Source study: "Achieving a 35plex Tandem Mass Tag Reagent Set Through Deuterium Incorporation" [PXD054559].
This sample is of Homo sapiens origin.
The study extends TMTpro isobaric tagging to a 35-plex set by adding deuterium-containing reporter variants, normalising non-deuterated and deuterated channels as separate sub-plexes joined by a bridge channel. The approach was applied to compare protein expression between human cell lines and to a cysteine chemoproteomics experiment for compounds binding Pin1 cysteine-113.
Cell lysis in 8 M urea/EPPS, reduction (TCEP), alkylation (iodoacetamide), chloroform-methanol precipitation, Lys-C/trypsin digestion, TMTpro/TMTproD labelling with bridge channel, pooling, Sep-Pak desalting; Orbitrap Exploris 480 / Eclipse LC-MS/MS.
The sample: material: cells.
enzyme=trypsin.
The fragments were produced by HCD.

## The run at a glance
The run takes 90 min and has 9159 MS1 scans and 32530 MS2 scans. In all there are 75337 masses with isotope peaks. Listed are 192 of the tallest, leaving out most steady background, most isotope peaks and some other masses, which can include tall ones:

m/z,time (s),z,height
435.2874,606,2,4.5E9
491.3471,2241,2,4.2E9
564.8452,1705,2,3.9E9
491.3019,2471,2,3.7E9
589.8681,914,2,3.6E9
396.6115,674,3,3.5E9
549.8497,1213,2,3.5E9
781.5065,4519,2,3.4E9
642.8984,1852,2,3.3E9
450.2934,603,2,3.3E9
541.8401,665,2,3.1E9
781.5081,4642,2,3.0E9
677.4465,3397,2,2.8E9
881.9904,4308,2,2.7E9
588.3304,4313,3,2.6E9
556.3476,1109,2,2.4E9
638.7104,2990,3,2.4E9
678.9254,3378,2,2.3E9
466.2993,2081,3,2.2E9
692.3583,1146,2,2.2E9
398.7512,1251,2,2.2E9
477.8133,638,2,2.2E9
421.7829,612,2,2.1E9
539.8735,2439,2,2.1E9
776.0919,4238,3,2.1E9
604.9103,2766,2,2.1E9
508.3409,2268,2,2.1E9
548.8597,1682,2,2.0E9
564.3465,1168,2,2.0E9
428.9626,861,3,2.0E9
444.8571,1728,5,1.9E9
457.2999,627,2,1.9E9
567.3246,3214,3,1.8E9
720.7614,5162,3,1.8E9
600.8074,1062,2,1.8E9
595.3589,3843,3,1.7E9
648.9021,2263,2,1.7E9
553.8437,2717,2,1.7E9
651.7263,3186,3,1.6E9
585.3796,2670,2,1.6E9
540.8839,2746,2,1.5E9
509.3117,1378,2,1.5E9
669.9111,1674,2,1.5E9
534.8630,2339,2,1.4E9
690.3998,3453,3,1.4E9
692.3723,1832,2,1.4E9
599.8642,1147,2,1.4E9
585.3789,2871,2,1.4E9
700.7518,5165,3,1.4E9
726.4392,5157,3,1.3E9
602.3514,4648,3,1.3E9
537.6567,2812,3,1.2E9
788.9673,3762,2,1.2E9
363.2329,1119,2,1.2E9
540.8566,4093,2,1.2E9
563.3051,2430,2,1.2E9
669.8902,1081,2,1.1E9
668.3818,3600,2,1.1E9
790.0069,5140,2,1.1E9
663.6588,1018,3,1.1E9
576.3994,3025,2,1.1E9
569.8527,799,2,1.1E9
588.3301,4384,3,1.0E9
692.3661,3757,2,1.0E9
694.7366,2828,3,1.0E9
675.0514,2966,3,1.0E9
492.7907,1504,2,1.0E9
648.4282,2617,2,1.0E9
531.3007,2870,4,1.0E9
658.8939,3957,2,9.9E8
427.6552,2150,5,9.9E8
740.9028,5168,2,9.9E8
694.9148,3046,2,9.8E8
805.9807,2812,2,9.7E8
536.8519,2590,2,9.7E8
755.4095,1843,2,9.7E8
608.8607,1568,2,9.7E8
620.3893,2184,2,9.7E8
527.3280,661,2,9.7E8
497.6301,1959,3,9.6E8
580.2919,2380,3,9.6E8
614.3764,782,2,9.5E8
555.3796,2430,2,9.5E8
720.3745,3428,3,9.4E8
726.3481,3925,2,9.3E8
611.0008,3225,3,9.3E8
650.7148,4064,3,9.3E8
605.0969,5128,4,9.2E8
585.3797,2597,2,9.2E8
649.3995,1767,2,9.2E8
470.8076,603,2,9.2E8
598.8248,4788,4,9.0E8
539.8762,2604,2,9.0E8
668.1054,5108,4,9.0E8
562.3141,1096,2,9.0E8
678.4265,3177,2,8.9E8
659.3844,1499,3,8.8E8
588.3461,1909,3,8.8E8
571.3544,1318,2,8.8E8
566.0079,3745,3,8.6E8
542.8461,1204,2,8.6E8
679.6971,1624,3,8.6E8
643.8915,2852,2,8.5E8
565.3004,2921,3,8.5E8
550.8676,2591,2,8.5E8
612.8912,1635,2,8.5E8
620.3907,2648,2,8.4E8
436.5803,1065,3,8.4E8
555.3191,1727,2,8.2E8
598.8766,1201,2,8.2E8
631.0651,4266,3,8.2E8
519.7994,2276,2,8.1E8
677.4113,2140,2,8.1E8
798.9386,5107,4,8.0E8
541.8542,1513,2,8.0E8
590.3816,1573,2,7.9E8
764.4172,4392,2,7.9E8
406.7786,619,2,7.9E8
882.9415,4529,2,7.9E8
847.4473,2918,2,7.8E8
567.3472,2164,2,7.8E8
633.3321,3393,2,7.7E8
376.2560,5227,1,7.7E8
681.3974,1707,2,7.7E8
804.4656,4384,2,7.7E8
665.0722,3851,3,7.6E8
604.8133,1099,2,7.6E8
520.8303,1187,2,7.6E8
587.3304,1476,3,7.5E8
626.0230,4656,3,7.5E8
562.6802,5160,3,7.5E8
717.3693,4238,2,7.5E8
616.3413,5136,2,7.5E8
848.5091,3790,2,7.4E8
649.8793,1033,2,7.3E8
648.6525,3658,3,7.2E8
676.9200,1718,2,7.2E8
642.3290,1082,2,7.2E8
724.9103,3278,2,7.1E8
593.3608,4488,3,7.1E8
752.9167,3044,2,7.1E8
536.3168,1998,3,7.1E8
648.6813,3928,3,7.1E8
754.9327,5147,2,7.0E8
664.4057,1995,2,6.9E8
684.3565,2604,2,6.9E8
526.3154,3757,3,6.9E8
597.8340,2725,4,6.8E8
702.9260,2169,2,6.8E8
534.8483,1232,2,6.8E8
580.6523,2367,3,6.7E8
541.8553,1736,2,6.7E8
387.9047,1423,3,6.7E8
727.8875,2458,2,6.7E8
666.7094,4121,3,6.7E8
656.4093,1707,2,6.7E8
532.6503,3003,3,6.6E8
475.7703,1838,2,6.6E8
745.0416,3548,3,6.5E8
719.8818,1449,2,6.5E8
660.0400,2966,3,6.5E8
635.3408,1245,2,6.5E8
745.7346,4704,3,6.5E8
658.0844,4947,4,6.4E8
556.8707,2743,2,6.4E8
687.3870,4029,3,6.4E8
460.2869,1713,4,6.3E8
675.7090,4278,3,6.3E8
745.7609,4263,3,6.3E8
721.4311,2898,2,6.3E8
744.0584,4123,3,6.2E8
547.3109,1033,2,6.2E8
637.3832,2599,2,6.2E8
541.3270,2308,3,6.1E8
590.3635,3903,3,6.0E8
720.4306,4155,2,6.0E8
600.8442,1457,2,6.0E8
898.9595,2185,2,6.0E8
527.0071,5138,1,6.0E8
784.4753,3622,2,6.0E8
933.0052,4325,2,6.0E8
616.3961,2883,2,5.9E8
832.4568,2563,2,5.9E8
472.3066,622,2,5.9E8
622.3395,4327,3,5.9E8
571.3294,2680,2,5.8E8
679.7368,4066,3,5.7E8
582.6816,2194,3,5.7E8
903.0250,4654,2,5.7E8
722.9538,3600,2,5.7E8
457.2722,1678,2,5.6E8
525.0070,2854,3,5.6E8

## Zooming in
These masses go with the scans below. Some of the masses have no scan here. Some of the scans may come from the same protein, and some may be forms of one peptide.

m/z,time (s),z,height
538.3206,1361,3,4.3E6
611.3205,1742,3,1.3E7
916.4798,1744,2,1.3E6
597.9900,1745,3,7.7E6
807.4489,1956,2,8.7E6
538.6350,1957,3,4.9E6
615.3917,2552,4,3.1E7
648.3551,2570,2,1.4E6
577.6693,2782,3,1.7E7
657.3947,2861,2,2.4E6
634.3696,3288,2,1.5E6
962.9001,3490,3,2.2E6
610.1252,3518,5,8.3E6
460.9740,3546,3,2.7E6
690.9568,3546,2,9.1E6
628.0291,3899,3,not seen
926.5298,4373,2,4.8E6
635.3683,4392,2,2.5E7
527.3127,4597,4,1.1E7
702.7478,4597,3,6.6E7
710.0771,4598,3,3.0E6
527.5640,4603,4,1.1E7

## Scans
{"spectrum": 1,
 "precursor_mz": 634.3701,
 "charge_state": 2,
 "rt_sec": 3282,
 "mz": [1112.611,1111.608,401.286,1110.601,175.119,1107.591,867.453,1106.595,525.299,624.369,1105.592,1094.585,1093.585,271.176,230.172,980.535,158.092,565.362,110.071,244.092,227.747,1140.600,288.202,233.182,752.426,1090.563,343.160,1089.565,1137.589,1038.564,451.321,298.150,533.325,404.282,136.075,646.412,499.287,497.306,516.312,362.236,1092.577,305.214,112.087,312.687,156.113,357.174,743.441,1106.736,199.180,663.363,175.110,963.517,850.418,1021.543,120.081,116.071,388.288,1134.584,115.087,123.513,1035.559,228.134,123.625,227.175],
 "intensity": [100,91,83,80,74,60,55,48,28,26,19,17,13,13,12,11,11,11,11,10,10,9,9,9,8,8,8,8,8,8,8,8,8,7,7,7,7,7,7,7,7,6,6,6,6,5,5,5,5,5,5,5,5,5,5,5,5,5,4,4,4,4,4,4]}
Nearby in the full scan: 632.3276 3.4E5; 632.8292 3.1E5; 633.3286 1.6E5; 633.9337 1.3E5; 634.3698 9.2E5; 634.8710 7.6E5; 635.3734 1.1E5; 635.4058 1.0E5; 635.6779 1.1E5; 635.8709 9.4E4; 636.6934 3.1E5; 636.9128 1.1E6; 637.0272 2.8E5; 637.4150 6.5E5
Proposed peptide: (+304.21)-GYVQDLLR
How sure: near certain
Peak labels: {"y1": 175.119, "y2": 288.202, "y3": 401.286, "y4": 516.312, "y6": 743.441, "b1": 362.236, "b2": 525.299, "b3": 624.369, "b4": 752.426, "b5": 867.453, "b6": 980.535, "y1-17": 158.092, "y2-17": 271.176, "y4-17": 499.287, "b5-17": 850.418, "b6-17": 963.517, "a2": 497.306, "internal-VQD": 343.160, "internal-QDL": 357.174, "imm R-17": 112.087, "imm Y": 136.075, "whole tag": 305.214}

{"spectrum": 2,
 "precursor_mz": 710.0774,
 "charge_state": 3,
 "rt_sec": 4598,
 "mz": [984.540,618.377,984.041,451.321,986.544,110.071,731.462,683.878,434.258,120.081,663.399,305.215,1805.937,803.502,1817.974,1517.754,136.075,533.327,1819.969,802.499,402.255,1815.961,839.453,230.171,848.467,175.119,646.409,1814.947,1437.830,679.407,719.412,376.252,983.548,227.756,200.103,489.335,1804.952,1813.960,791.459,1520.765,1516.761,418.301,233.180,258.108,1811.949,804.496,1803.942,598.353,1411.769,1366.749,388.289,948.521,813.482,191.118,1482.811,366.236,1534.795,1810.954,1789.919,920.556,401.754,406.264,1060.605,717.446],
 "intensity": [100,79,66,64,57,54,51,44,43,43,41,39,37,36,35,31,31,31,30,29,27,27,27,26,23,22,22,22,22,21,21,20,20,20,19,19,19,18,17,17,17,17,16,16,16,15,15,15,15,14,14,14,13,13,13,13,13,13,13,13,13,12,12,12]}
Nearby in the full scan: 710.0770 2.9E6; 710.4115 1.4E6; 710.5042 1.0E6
Proposed peptide: (+304.21)-EVLASEAILNVPDK(+304.21) with a sodium ion in place of a proton (+21.982 Da); the site is not settled
How sure: very likely
Peak labels: {"y1": 451.321, "y3": 663.399, "y10": 1411.769, "y11": 1482.811, "b1": 434.258, "b2": 533.327, "b3": 646.409, "b4": 717.446, "b10": 1366.749, "a1": 406.264, "whole tag": 305.215}

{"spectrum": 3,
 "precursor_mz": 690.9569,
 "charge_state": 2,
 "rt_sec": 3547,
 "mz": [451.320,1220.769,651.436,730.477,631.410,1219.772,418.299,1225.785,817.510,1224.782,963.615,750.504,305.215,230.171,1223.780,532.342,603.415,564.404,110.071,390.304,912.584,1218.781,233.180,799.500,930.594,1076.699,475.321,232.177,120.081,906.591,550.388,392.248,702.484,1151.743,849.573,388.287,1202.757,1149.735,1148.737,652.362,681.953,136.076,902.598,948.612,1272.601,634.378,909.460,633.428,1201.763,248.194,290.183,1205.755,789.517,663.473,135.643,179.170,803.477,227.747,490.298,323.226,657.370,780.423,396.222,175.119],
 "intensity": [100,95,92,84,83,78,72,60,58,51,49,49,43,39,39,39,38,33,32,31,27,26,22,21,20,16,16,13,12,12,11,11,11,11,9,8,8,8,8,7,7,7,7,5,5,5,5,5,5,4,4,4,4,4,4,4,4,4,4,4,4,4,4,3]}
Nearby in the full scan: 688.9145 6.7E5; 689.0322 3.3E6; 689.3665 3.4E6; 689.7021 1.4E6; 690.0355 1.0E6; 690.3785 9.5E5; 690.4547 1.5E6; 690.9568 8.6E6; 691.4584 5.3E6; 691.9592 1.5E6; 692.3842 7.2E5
Proposed peptide: (+304.21)-LGGVVSIK(+304.21)
How sure: near certain
Peak labels: {"y1": 451.320, "y2": 564.404, "y3": 651.436, "y4": 750.504, "y5": 849.573, "y6": 906.591, "y7": 963.615, "b1": 418.299, "b2": 475.321, "b3": 532.342, "b4": 631.410, "b5": 730.477, "b6": 817.510, "b7": 930.594, "y3-18": 633.428, "b6-18": 799.500, "b7-18": 912.584, "a1": 390.304, "a4": 603.415, "a5": 702.484, "a6": 789.517, "a7": 902.598, "prec-18(2+)": 681.953, "whole tag": 305.215}
Probably co-isolated: (+304.21)-SPYQEFTDHLVK(+304.21), charge 3, m/z 691.38; its peaks: y2 550.388, b3 652.362, y3 663.473, b4 780.423, b5 909.460, b8 1272.601

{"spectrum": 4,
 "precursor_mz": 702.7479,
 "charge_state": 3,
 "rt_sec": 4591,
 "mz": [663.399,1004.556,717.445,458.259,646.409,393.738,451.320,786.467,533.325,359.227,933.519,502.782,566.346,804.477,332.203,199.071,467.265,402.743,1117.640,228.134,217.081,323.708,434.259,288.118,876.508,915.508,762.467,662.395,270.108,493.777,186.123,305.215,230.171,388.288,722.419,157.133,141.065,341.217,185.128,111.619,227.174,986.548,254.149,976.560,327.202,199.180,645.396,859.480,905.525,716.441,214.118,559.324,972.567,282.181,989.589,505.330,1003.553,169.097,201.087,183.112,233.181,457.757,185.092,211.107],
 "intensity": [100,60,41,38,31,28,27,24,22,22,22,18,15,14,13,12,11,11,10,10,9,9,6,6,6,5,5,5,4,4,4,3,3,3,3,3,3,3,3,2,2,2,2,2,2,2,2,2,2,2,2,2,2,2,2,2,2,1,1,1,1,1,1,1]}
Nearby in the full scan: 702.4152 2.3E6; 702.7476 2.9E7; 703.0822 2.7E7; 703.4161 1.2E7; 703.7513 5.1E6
Compared with scan 2, this peptide measures about 21.99 Da lighter. Recurring here: scan 2's b1, b2, b3, b4, y1 and y3.
Proposed peptide: (+304.21)-EVLASEAILNVPDK(+304.21)
How sure: near certain
Peak labels: {"y1": 451.320, "y2": 566.346, "y3": 663.399, "y3(2+)": 332.203, "y4": 762.467, "y5": 876.508, "y6": 989.589, "b1": 434.259, "b2": 533.325, "b3": 646.409, "b4": 717.445, "b5": 804.477, "b6": 933.519, "b7": 1004.556, "b8": 1117.640, "y5-17": 859.480, "y6-17": 972.567, "b5-18": 786.467, "b6-18": 915.508, "b7-18": 986.548, "a2": 505.330, "a6": 905.525, "a7": 976.560, "internal-LA-28": 157.133, "internal-LA": 185.128, "internal-NV-28": 186.123, "internal-SE-18": 199.071, "internal-IL-28": 199.180, "internal-EA": 201.087, "internal-NV": 214.118, "internal-SE": 217.081, "internal-IL": 227.174, "internal-LN": 228.134, "internal-ASE-18": 270.108, "internal-ASE": 288.118, "internal-LNV": 327.202, "internal-ILN": 341.217, "whole tag": 305.215}

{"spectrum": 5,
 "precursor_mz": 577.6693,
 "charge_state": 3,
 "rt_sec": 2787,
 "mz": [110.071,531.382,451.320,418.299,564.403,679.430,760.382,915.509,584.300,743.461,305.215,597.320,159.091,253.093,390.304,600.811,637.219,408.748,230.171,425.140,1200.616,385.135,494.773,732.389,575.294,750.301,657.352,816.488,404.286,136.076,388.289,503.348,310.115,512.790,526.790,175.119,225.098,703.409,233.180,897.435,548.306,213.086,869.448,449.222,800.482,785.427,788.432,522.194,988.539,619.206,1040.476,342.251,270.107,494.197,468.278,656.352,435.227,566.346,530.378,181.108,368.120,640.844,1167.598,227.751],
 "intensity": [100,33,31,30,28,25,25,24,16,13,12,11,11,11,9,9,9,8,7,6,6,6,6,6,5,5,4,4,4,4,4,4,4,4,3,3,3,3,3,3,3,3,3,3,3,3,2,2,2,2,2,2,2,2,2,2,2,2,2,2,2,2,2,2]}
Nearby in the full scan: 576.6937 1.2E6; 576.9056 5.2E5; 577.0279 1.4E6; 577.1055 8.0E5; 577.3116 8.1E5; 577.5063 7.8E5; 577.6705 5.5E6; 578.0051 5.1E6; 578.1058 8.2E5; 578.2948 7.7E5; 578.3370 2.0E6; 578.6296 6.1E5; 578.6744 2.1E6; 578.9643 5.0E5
Proposed peptide: (+304.21)-ILPDGDHDLK(+304.21)
How sure: near certain
Peak labels: {"y1": 451.320, "y2": 564.403, "y3": 679.430, "y4": 816.488, "y4(2+)": 408.748, "y6": 988.539, "y6(2+)": 494.773, "y8": 1200.616, "y8(2+)": 600.811, "y9(2+)": 657.352, "b1": 418.299, "b2": 531.382, "b4": 743.461, "b5": 800.482, "b6": 915.509, "b7(2+)": 526.790, "b8": 1167.598, "b8(2+)": 584.300, "b9(2+)": 640.844, "b8-18(2+)": 575.294, "a1": 390.304, "internal-PD": 213.086, "internal-DH-28": 225.098, "internal-DH": 253.093, "internal-PDG": 270.107, "internal-GDH": 310.115, "internal-DHD": 368.120, "internal-PDGD": 385.135, "internal-DGDH": 425.140, "internal-PDGDH": 522.194, "internal-PDGDHD": 637.219, "imm H": 110.071, "whole tag": 305.215}

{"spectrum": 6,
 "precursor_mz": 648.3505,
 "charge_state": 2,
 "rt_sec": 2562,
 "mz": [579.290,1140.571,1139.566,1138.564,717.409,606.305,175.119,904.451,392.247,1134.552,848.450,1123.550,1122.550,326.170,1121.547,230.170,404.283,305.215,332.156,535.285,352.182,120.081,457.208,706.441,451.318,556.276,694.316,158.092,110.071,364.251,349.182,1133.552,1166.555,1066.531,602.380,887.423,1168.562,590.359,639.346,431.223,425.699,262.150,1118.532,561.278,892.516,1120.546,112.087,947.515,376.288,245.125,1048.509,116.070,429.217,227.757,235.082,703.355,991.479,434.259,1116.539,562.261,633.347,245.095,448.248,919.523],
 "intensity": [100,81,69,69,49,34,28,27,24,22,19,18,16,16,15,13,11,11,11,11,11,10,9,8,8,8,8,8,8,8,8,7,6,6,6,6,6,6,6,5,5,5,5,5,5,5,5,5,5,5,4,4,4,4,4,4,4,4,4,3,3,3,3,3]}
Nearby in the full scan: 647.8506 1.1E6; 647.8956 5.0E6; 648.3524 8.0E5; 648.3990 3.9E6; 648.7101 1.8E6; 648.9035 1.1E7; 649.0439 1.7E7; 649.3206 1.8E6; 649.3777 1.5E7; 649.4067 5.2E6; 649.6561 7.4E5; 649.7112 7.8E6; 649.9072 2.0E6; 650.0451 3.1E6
Proposed peptide: (+304.21)-SPLDMVSSR
How sure: near certain
Peak labels: {"y1": 175.119, "y2": 262.150, "y3": 349.182, "y4": 448.248, "y5": 579.290, "y6": 694.316, "y8": 904.451, "b1": 392.247, "b3": 602.380, "b4": 717.409, "b5": 848.450, "b6": 947.515, "y1-17": 158.092, "y2-17": 245.125, "y3-17": 332.156, "y4-17": 431.223, "y5-18": 561.278, "y5-17": 562.261, "y8-17": 887.423, "a1": 364.251, "a6": 919.523, "prec-18(2+)": 639.346, "internal-PLD": 326.170, "internal-PLDM": 457.208, "internal-PLDMV": 556.276, "imm R-17": 112.087, "whole tag": 305.215}

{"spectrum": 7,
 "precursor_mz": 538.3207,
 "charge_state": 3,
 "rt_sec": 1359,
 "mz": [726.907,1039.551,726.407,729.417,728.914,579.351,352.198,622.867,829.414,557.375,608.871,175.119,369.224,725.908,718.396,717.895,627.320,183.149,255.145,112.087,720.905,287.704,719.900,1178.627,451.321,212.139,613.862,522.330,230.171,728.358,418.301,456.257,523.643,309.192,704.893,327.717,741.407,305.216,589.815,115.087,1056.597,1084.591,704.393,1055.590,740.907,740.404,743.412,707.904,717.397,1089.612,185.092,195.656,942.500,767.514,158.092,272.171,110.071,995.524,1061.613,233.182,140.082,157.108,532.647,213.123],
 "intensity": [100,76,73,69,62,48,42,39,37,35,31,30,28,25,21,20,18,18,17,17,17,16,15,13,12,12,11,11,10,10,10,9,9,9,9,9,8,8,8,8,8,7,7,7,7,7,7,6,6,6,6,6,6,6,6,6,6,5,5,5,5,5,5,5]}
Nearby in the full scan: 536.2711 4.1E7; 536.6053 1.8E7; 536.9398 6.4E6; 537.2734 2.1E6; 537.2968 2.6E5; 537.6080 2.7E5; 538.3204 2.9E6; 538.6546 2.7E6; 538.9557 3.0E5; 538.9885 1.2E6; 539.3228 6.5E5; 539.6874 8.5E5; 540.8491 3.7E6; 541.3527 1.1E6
Proposed peptide: (+304.21)-IRPITTGNSPPR
How sure: near certain
Peak labels: {"y1": 175.119, "y2": 272.171, "y3": 369.224, "y4": 456.257, "y6": 627.320, "y8": 829.414, "y9": 942.500, "y10": 1039.551, "b1": 418.301, "b2(2+)": 287.704, "b7(2+)": 522.330, "b8(2+)": 579.351, "b9(2+)": 622.867, "y1-18": 157.108, "y1-17": 158.092, "y2-17": 255.145, "y3-17": 352.198, "y11-17": 1178.627, "y11-17(2+)": 589.815, "b2-17": 557.375, "b3-17(2+)": 327.717, "b4-17": 767.514, "b9-18(2+)": 613.862, "prec-17(3+)": 532.647, "internal-SP": 185.092, "imm R-17": 112.087, "whole tag": 305.216}

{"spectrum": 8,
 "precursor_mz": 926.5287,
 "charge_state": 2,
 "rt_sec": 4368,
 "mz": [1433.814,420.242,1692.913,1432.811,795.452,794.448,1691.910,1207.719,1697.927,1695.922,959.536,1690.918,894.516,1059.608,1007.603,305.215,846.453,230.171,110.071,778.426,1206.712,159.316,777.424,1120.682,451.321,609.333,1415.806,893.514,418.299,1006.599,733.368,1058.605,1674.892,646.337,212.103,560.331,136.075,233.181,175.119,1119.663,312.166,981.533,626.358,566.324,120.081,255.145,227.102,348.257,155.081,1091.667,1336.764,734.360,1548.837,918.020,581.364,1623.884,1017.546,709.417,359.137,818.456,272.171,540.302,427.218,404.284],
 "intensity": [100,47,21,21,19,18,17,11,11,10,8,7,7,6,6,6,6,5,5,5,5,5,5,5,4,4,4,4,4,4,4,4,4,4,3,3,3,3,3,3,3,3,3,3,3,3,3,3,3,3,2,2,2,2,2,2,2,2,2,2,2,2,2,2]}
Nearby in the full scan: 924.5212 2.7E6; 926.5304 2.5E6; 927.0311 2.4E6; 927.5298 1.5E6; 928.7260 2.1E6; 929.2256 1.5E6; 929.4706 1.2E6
Proposed peptide: (+304.21)-DPESLLVPAPLSGPR
How sure: near certain
Peak labels: {"y1": 175.119, "y2": 272.171, "y6": 626.358, "y8": 794.448, "y9": 893.514, "y10": 1006.599, "y12": 1206.712, "y14": 1432.811, "b1": 420.242, "b3": 646.337, "b4": 733.368, "b5": 846.453, "b6": 959.536, "b7": 1058.605, "y2-17": 255.145, "y3-17": 312.166, "y6-17": 609.333, "y8-17": 777.424, "y14-17": 1415.806, "a5": 818.456, "prec-17(2+)": 918.020, "internal-PESL": 427.218, "internal-PESLL": 540.302, "whole tag": 305.215}

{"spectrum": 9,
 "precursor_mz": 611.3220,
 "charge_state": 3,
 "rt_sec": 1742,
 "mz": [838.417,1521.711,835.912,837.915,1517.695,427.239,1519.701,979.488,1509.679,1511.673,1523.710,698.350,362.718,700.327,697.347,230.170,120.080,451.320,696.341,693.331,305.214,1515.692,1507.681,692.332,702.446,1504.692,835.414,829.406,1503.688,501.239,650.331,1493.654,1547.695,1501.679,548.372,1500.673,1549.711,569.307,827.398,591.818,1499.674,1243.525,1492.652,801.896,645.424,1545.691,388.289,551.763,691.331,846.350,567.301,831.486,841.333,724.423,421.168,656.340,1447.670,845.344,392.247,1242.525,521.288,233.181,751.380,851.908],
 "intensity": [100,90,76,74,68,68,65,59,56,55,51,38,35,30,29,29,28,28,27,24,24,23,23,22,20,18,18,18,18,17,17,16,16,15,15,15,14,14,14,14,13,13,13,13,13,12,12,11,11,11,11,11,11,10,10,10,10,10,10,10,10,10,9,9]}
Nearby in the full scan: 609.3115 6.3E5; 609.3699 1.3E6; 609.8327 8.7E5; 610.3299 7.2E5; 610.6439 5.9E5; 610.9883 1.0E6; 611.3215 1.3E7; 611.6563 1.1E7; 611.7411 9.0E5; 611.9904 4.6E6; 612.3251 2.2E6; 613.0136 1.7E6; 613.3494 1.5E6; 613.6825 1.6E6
Proposed peptide: (+304.21)-SEETLDEGPPK(+304.21) plus a sodium ion in place of a proton (+21.982 Da), site not determined
How sure: very likely
Peak labels: {"y1": 451.320, "y2": 548.372, "y3": 645.424, "y4": 702.446, "y5(2+)": 427.239, "y8(2+)": 591.818, "y9(2+)": 656.340, "b1": 392.247, "b2": 521.288, "b3": 650.331, "b4": 751.380, "b6": 979.488, "whole tag": 305.214}

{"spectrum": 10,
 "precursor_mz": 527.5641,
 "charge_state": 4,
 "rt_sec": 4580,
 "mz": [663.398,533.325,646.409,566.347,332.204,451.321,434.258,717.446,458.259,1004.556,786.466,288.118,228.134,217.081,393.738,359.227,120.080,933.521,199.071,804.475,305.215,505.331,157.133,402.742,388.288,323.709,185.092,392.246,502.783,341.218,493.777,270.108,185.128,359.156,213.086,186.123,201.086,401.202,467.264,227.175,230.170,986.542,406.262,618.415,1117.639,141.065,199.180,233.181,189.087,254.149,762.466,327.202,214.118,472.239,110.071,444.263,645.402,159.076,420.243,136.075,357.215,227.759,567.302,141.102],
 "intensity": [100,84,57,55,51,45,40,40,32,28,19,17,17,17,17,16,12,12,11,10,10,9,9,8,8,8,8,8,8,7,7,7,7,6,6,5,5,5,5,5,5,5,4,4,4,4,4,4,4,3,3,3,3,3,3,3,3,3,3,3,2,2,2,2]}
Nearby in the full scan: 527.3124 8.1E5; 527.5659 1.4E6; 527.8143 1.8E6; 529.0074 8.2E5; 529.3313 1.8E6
Proposed peptide: (+304.21)-EVLASEAILNVPDK(+304.21) at M+1
How sure: near certain
Peak labels: {"y1": 451.321, "y2": 566.347, "y3": 663.398, "y3(2+)": 332.204, "y4": 762.466, "b1": 434.258, "b2": 533.325, "b3": 646.409, "b4": 717.446, "b5": 804.475, "b6": 933.521, "b7": 1004.556, "b8": 1117.639, "b5-18": 786.466, "b7-18": 986.542, "a1": 406.262, "a2": 505.331, "a3": 618.415, "internal-AS-18": 141.065, "internal-LA-28": 157.133, "internal-AS": 159.076, "internal-PD-28": 185.092, "internal-LA": 185.128, "internal-NV-28": 186.123, "internal-SE-28": 189.087, "internal-SE-18": 199.071, "internal-IL-28": 199.180, "internal-EA": 201.086, "internal-PD": 213.086, "internal-NV": 214.118, "internal-SE": 217.081, "internal-IL": 227.175, "internal-LN": 228.134, "internal-ASE-18": 270.108, "internal-ASE": 288.118, "internal-LNV": 327.202, "internal-ILN": 341.218, "internal-ASEA": 359.156, "internal-LASE": 401.202, "whole tag": 305.215}

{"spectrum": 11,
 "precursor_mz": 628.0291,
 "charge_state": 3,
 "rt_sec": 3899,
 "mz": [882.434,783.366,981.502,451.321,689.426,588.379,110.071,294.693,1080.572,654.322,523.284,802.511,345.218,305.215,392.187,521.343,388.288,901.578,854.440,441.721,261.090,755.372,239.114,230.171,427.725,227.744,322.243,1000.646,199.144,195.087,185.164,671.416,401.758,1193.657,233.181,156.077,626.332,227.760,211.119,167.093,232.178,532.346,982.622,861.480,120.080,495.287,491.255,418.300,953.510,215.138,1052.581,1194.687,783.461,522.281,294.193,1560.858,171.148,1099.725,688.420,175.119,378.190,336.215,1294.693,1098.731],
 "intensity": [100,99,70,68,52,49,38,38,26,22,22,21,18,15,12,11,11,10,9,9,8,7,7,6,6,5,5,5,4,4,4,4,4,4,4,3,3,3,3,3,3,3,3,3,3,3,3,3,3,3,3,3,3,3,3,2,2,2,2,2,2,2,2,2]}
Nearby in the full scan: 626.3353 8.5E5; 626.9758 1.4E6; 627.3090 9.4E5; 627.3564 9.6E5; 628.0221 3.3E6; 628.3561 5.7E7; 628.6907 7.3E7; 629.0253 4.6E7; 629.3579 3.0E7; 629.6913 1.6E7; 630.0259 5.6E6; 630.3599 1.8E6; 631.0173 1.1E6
Proposed peptide: (+304.21)-W(+31.99)MEVVVITHK(+304.21)
How sure: very likely
Peak labels: {"y1": 451.321, "y2": 588.379, "y2(2+)": 294.693, "y3": 689.426, "y3(2+)": 345.218, "y4": 802.511, "y4(2+)": 401.758, "y5": 901.578, "y6": 1000.646, "y7": 1099.725, "b1": 523.284, "b2": 654.322, "b3": 783.366, "b4": 882.434, "b5": 981.502, "b6": 1080.572, "b7": 1193.657, "b8": 1294.693, "y3-18": 671.416, "y3-18(2+)": 336.215, "a1": 495.287, "a2": 626.332, "a3": 755.372, "a4": 854.440, "a5": 953.510, "a6": 1052.581, "internal-VV-28": 171.148, "internal-VV": 199.144, "internal-TH-28": 211.119, "internal-IT": 215.138, "internal-TH": 239.114, "internal-ME": 261.090, "imm H": 110.071, "whole tag": 305.215}

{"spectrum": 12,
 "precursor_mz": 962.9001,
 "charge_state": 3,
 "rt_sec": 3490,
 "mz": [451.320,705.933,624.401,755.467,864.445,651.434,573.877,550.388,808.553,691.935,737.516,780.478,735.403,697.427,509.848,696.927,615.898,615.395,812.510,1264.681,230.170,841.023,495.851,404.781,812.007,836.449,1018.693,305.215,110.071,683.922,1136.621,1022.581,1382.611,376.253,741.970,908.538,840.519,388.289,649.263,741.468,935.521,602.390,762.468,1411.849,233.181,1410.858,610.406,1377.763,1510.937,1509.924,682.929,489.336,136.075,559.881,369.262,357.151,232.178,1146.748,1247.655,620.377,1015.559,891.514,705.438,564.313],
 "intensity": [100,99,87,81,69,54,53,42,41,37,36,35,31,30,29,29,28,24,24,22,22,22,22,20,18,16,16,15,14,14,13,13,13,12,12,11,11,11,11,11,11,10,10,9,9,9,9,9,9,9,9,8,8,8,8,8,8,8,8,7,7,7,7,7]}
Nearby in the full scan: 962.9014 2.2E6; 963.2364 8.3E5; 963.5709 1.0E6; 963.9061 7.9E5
Proposed peptide: (+304.21)-K(+304.21)APIQTYVLGANNQETVK(+304.21)
How sure: near certain
Peak labels: {"y1": 451.320, "y2": 550.388, "y3": 651.434, "y4": 780.478, "y5": 908.538, "y6": 1022.581, "y7": 1136.621, "y9": 1264.681, "y10": 1377.763, "b1": 737.516, "b1(2+)": 369.262, "b2": 808.553, "b2(2+)": 404.781, "b4": 1018.693, "b4(2+)": 509.848, "b5": 1146.748, "b5(2+)": 573.877, "b6(2+)": 624.401, "b7": 1410.858, "b7(2+)": 705.933, "b8": 1509.924, "b8(2+)": 755.467, "b9(2+)": 812.007, "b10(2+)": 840.519, "y4-18": 762.468, "y5-17": 891.514, "y9-17": 1247.655, "b6-18(2+)": 615.395, "b7-18(2+)": 696.927, "internal-NNQ": 357.151, "imm Y": 136.075, "whole tag": 305.215, "b6-18(2+) 13C": 615.898, "b7-18(2+) 13C": 697.427, "b9(2+) 13C": 812.510, "b10(2+) 13C": 841.023, "b7 13C": 1411.849, "b8 13C": 1510.937}

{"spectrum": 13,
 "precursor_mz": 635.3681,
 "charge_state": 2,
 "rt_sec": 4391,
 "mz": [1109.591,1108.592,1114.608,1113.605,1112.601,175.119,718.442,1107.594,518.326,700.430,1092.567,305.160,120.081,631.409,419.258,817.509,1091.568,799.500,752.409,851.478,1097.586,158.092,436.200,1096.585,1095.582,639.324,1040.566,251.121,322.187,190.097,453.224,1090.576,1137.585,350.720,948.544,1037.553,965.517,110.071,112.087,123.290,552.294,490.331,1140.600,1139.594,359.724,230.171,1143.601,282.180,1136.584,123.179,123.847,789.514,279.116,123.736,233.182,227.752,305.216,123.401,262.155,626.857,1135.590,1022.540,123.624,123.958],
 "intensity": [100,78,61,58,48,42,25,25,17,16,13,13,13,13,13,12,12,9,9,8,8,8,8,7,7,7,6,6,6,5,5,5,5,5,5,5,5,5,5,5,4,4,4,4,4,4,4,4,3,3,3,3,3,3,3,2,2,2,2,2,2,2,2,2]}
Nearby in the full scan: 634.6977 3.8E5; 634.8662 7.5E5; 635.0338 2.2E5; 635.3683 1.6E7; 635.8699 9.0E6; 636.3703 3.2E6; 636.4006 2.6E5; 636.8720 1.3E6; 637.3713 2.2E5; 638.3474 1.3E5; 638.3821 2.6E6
Proposed peptide: (+304.21)-NVLSVMFR
How sure: near certain
Peak labels: {"y1": 175.119, "y2": 322.187, "y3": 453.224, "y4": 552.294, "y5": 639.324, "y6": 752.409, "y7": 851.478, "b1": 419.258, "b2": 518.326, "b3": 631.409, "b4": 718.442, "b5": 817.509, "b6": 948.544, "y1-17": 158.092, "y2-17": 305.160, "y3-17": 436.200, "b4-18": 700.430, "b5-18": 799.500, "a2": 490.331, "a5": 789.514, "prec-17(2+)": 626.857, "imm R-17": 112.087, "imm F": 120.081, "whole tag": 305.216}

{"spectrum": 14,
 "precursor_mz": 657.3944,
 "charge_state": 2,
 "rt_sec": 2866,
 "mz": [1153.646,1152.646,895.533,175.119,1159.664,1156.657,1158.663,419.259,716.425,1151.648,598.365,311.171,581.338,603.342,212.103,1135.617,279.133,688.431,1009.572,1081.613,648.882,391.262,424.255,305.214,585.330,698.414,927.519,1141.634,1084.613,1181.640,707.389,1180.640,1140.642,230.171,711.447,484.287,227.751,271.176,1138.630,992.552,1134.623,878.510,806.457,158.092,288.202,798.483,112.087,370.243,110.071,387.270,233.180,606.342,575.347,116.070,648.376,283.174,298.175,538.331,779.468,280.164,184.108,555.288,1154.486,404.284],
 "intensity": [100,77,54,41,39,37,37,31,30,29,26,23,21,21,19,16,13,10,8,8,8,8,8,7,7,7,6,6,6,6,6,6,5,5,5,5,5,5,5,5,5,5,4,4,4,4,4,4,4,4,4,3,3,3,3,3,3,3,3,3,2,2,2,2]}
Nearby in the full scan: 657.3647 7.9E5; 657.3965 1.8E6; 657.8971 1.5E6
Proposed peptide: (+304.21)-NPSIPNVLR
How sure: near certain
Peak labels: {"y1": 175.119, "y2": 288.202, "y3": 387.270, "y5": 598.365, "y6": 711.447, "y7": 798.483, "y8": 895.533, "b1": 419.259, "b3": 603.342, "b4": 716.425, "b6": 927.519, "y1-17": 158.092, "y2-17": 271.176, "y3-17": 370.243, "y4-17": 484.287, "y5-17": 581.338, "y8-17": 878.510, "b3-18": 585.330, "b4-18": 698.414, "a1": 391.262, "a3": 575.347, "a4": 688.431, "prec-17(2+)": 648.882, "internal-PSI-18": 280.164, "internal-PSI": 298.175, "internal-PNV": 311.171, "internal-IPNV": 424.255, "imm R-17": 112.087, "whole tag": 305.214}

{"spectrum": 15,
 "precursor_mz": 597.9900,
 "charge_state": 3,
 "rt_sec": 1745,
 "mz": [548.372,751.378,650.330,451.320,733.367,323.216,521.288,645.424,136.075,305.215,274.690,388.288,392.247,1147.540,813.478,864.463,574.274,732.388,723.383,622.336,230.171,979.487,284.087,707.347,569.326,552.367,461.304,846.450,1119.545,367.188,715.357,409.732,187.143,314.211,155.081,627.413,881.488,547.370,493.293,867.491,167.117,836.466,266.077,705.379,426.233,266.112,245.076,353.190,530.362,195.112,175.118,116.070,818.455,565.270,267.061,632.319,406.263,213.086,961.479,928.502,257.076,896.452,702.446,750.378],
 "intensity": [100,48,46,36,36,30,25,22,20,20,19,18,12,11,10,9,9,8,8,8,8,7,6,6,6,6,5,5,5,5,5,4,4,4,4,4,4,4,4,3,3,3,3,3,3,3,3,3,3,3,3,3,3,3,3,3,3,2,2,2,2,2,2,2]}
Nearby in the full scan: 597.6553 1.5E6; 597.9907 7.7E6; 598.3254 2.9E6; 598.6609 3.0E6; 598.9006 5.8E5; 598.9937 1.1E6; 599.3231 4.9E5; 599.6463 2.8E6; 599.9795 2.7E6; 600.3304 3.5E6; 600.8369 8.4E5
Against scan 9, the neutral mass is about 40.00 Da lighter. Shared peaks include scan 9's b2, b3, b4, b6, y1, y2, y3 and y4.
Proposed peptide: (+304.21)-SEETLDE(-18.01)GPPK(+304.21)
How sure: likely
Also possible: (+304.21)-SEETLD(-18.01)EGPPK(+304.21) [long shot]; (+304.21)-SEET(-18.01)LDEGPPK(+304.21) [long shot]
Peak labels for the leading candidate: {"y1": 451.320, "y2": 548.372, "y2(2+)": 274.690, "y3": 645.424, "y3(2+)": 323.216, "y4": 702.446, "y5": 813.478, "y6": 928.502, "b1": 392.247, "b2": 521.288, "b3": 650.330, "b4": 751.378, "b5": 864.463, "b6": 979.487, "b8": 1147.540, "y2-18": 530.362, "y3-18": 627.413, "b3-18": 632.319, "b4-18": 733.367, "b5-18": 846.450, "b6-18": 961.479, "a2": 493.293, "a3": 622.336, "a4": 723.383, "a5": 836.466, "a8": 1119.545, "internal-GP": 155.081, "internal-PP-28": 167.117, "internal-PP": 195.112, "internal-DE(-18.01)G-18": 266.077, "internal-E(-18.01)GP": 266.112, "internal-DE(-18.01)G": 284.087, "whole tag": 305.215}

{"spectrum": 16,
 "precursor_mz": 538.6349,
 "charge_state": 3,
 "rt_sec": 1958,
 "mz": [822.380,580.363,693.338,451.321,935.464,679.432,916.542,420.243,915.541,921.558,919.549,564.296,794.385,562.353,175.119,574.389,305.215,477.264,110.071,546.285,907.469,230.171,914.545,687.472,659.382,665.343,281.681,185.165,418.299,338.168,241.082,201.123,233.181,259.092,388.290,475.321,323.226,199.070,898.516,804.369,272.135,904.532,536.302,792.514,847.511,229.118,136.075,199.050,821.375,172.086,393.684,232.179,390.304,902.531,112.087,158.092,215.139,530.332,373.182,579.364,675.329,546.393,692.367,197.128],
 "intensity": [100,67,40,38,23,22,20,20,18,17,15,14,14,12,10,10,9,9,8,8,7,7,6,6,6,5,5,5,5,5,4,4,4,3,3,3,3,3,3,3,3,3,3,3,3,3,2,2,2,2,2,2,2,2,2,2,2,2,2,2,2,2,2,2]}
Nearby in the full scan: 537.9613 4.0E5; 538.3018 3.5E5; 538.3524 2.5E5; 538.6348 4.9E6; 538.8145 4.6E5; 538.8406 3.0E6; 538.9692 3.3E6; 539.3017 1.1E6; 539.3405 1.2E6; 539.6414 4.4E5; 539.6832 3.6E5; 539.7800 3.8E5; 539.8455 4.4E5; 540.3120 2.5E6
Proposed peptide: (+304.21)-N(+0.98)GSEELVEK(+304.21)
How sure: near certain
Peak labels: {"y1": 451.321, "y2": 580.363, "y3": 679.432, "y4": 792.514, "y5": 921.558, "b1": 420.243, "b2": 477.264, "b3": 564.296, "b4": 693.338, "b5": 822.380, "b6": 935.464, "y2-18": 562.353, "y2-18(2+)": 281.681, "y5-17": 904.532, "b3-18": 546.285, "b4-18": 675.329, "b5-18": 804.369, "a3": 536.302, "a4": 665.343, "a5": 794.385, "a6": 907.469, "internal-VE-28": 201.123, "internal-VE": 229.118, "internal-EE-18": 241.082, "internal-EE": 259.092, "whole tag": 305.215}

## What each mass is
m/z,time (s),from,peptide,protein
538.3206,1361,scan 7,(+304.21)-IRPITTGNSPPR,RPA1
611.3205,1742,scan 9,(+304.21)-SEETLDEGPPK(+304.21) with a sodium ion in place of a proton (+21.982 Da); the site is not settled,FKBP3
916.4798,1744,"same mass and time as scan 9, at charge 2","(+304.21)-SEETLDEGPPK(+304.21) and a sodium ion in place of a proton (+21.982 Da), position not fixed by the fragments",FKBP3
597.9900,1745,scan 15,(+304.21)-SEETLDE(-18.01)GPPK(+304.21) (site uncertain),FKBP3
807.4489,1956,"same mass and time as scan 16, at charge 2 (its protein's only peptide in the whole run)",(+304.21)-N(+0.98)GSEELVEK(+304.21),ILKAP (rests on one peptide)
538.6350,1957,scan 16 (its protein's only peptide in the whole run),(+304.21)-N(+0.98)GSEELVEK(+304.21),ILKAP (rests on one peptide)
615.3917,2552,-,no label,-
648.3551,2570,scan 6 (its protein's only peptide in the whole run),(+304.21)-SPLDMVSSR,SZT2 (rests on one peptide)
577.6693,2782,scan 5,(+304.21)-ILPDGDHDLK(+304.21),ALDOA (or a close relative)
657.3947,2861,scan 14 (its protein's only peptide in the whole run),(+304.21)-NPSIPNVLR,NAPEPLD (rests on one peptide)
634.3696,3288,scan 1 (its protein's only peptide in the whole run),(+304.21)-GYVQDLLR,SMARCD3 (rests on one peptide)
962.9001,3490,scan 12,(+304.21)-K(+304.21)APIQTYVLGANNQETVK(+304.21),CWF19L1
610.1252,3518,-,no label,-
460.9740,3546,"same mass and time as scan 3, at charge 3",(+304.21)-LGGVVSIK(+304.21),TRRAP
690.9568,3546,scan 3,(+304.21)-LGGVVSIK(+304.21),TRRAP
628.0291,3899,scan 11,(+304.21)-W(+31.99)MEVVVITHK(+304.21),TRRAP
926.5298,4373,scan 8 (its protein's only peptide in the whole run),(+304.21)-DPESLLVPAPLSGPR,SMG8 (rests on one peptide)
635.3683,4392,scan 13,(+304.21)-NVLSVMFR,TRRAP
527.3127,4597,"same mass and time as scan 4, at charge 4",(+304.21)-EVLASEAILNVPDK(+304.21),CWF19L1
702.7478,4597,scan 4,(+304.21)-EVLASEAILNVPDK(+304.21),CWF19L1
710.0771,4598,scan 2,"(+304.21)-EVLASEAILNVPDK(+304.21) plus a sodium ion in place of a proton (+21.982 Da), site not determined",CWF19L1
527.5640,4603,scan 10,(+304.21)-EVLASEAILNVPDK(+304.21) at M+1,CWF19L1

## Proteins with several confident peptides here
- Scans 2, 4, 10 and 12: 2 peptides of CWF19-like protein 1 (CWF19L1, Q69YN2). These scans cover residues 62-79 and 492-505 of its 538 residues.
- Scans 3, 11 and 13: 3 peptides of Transformation/transcription domain-associated protein (TRRAP, Q9Y4A5). These scans cover residues 112-119, 1158-1165 and 1474-1483 of its 3859 residues.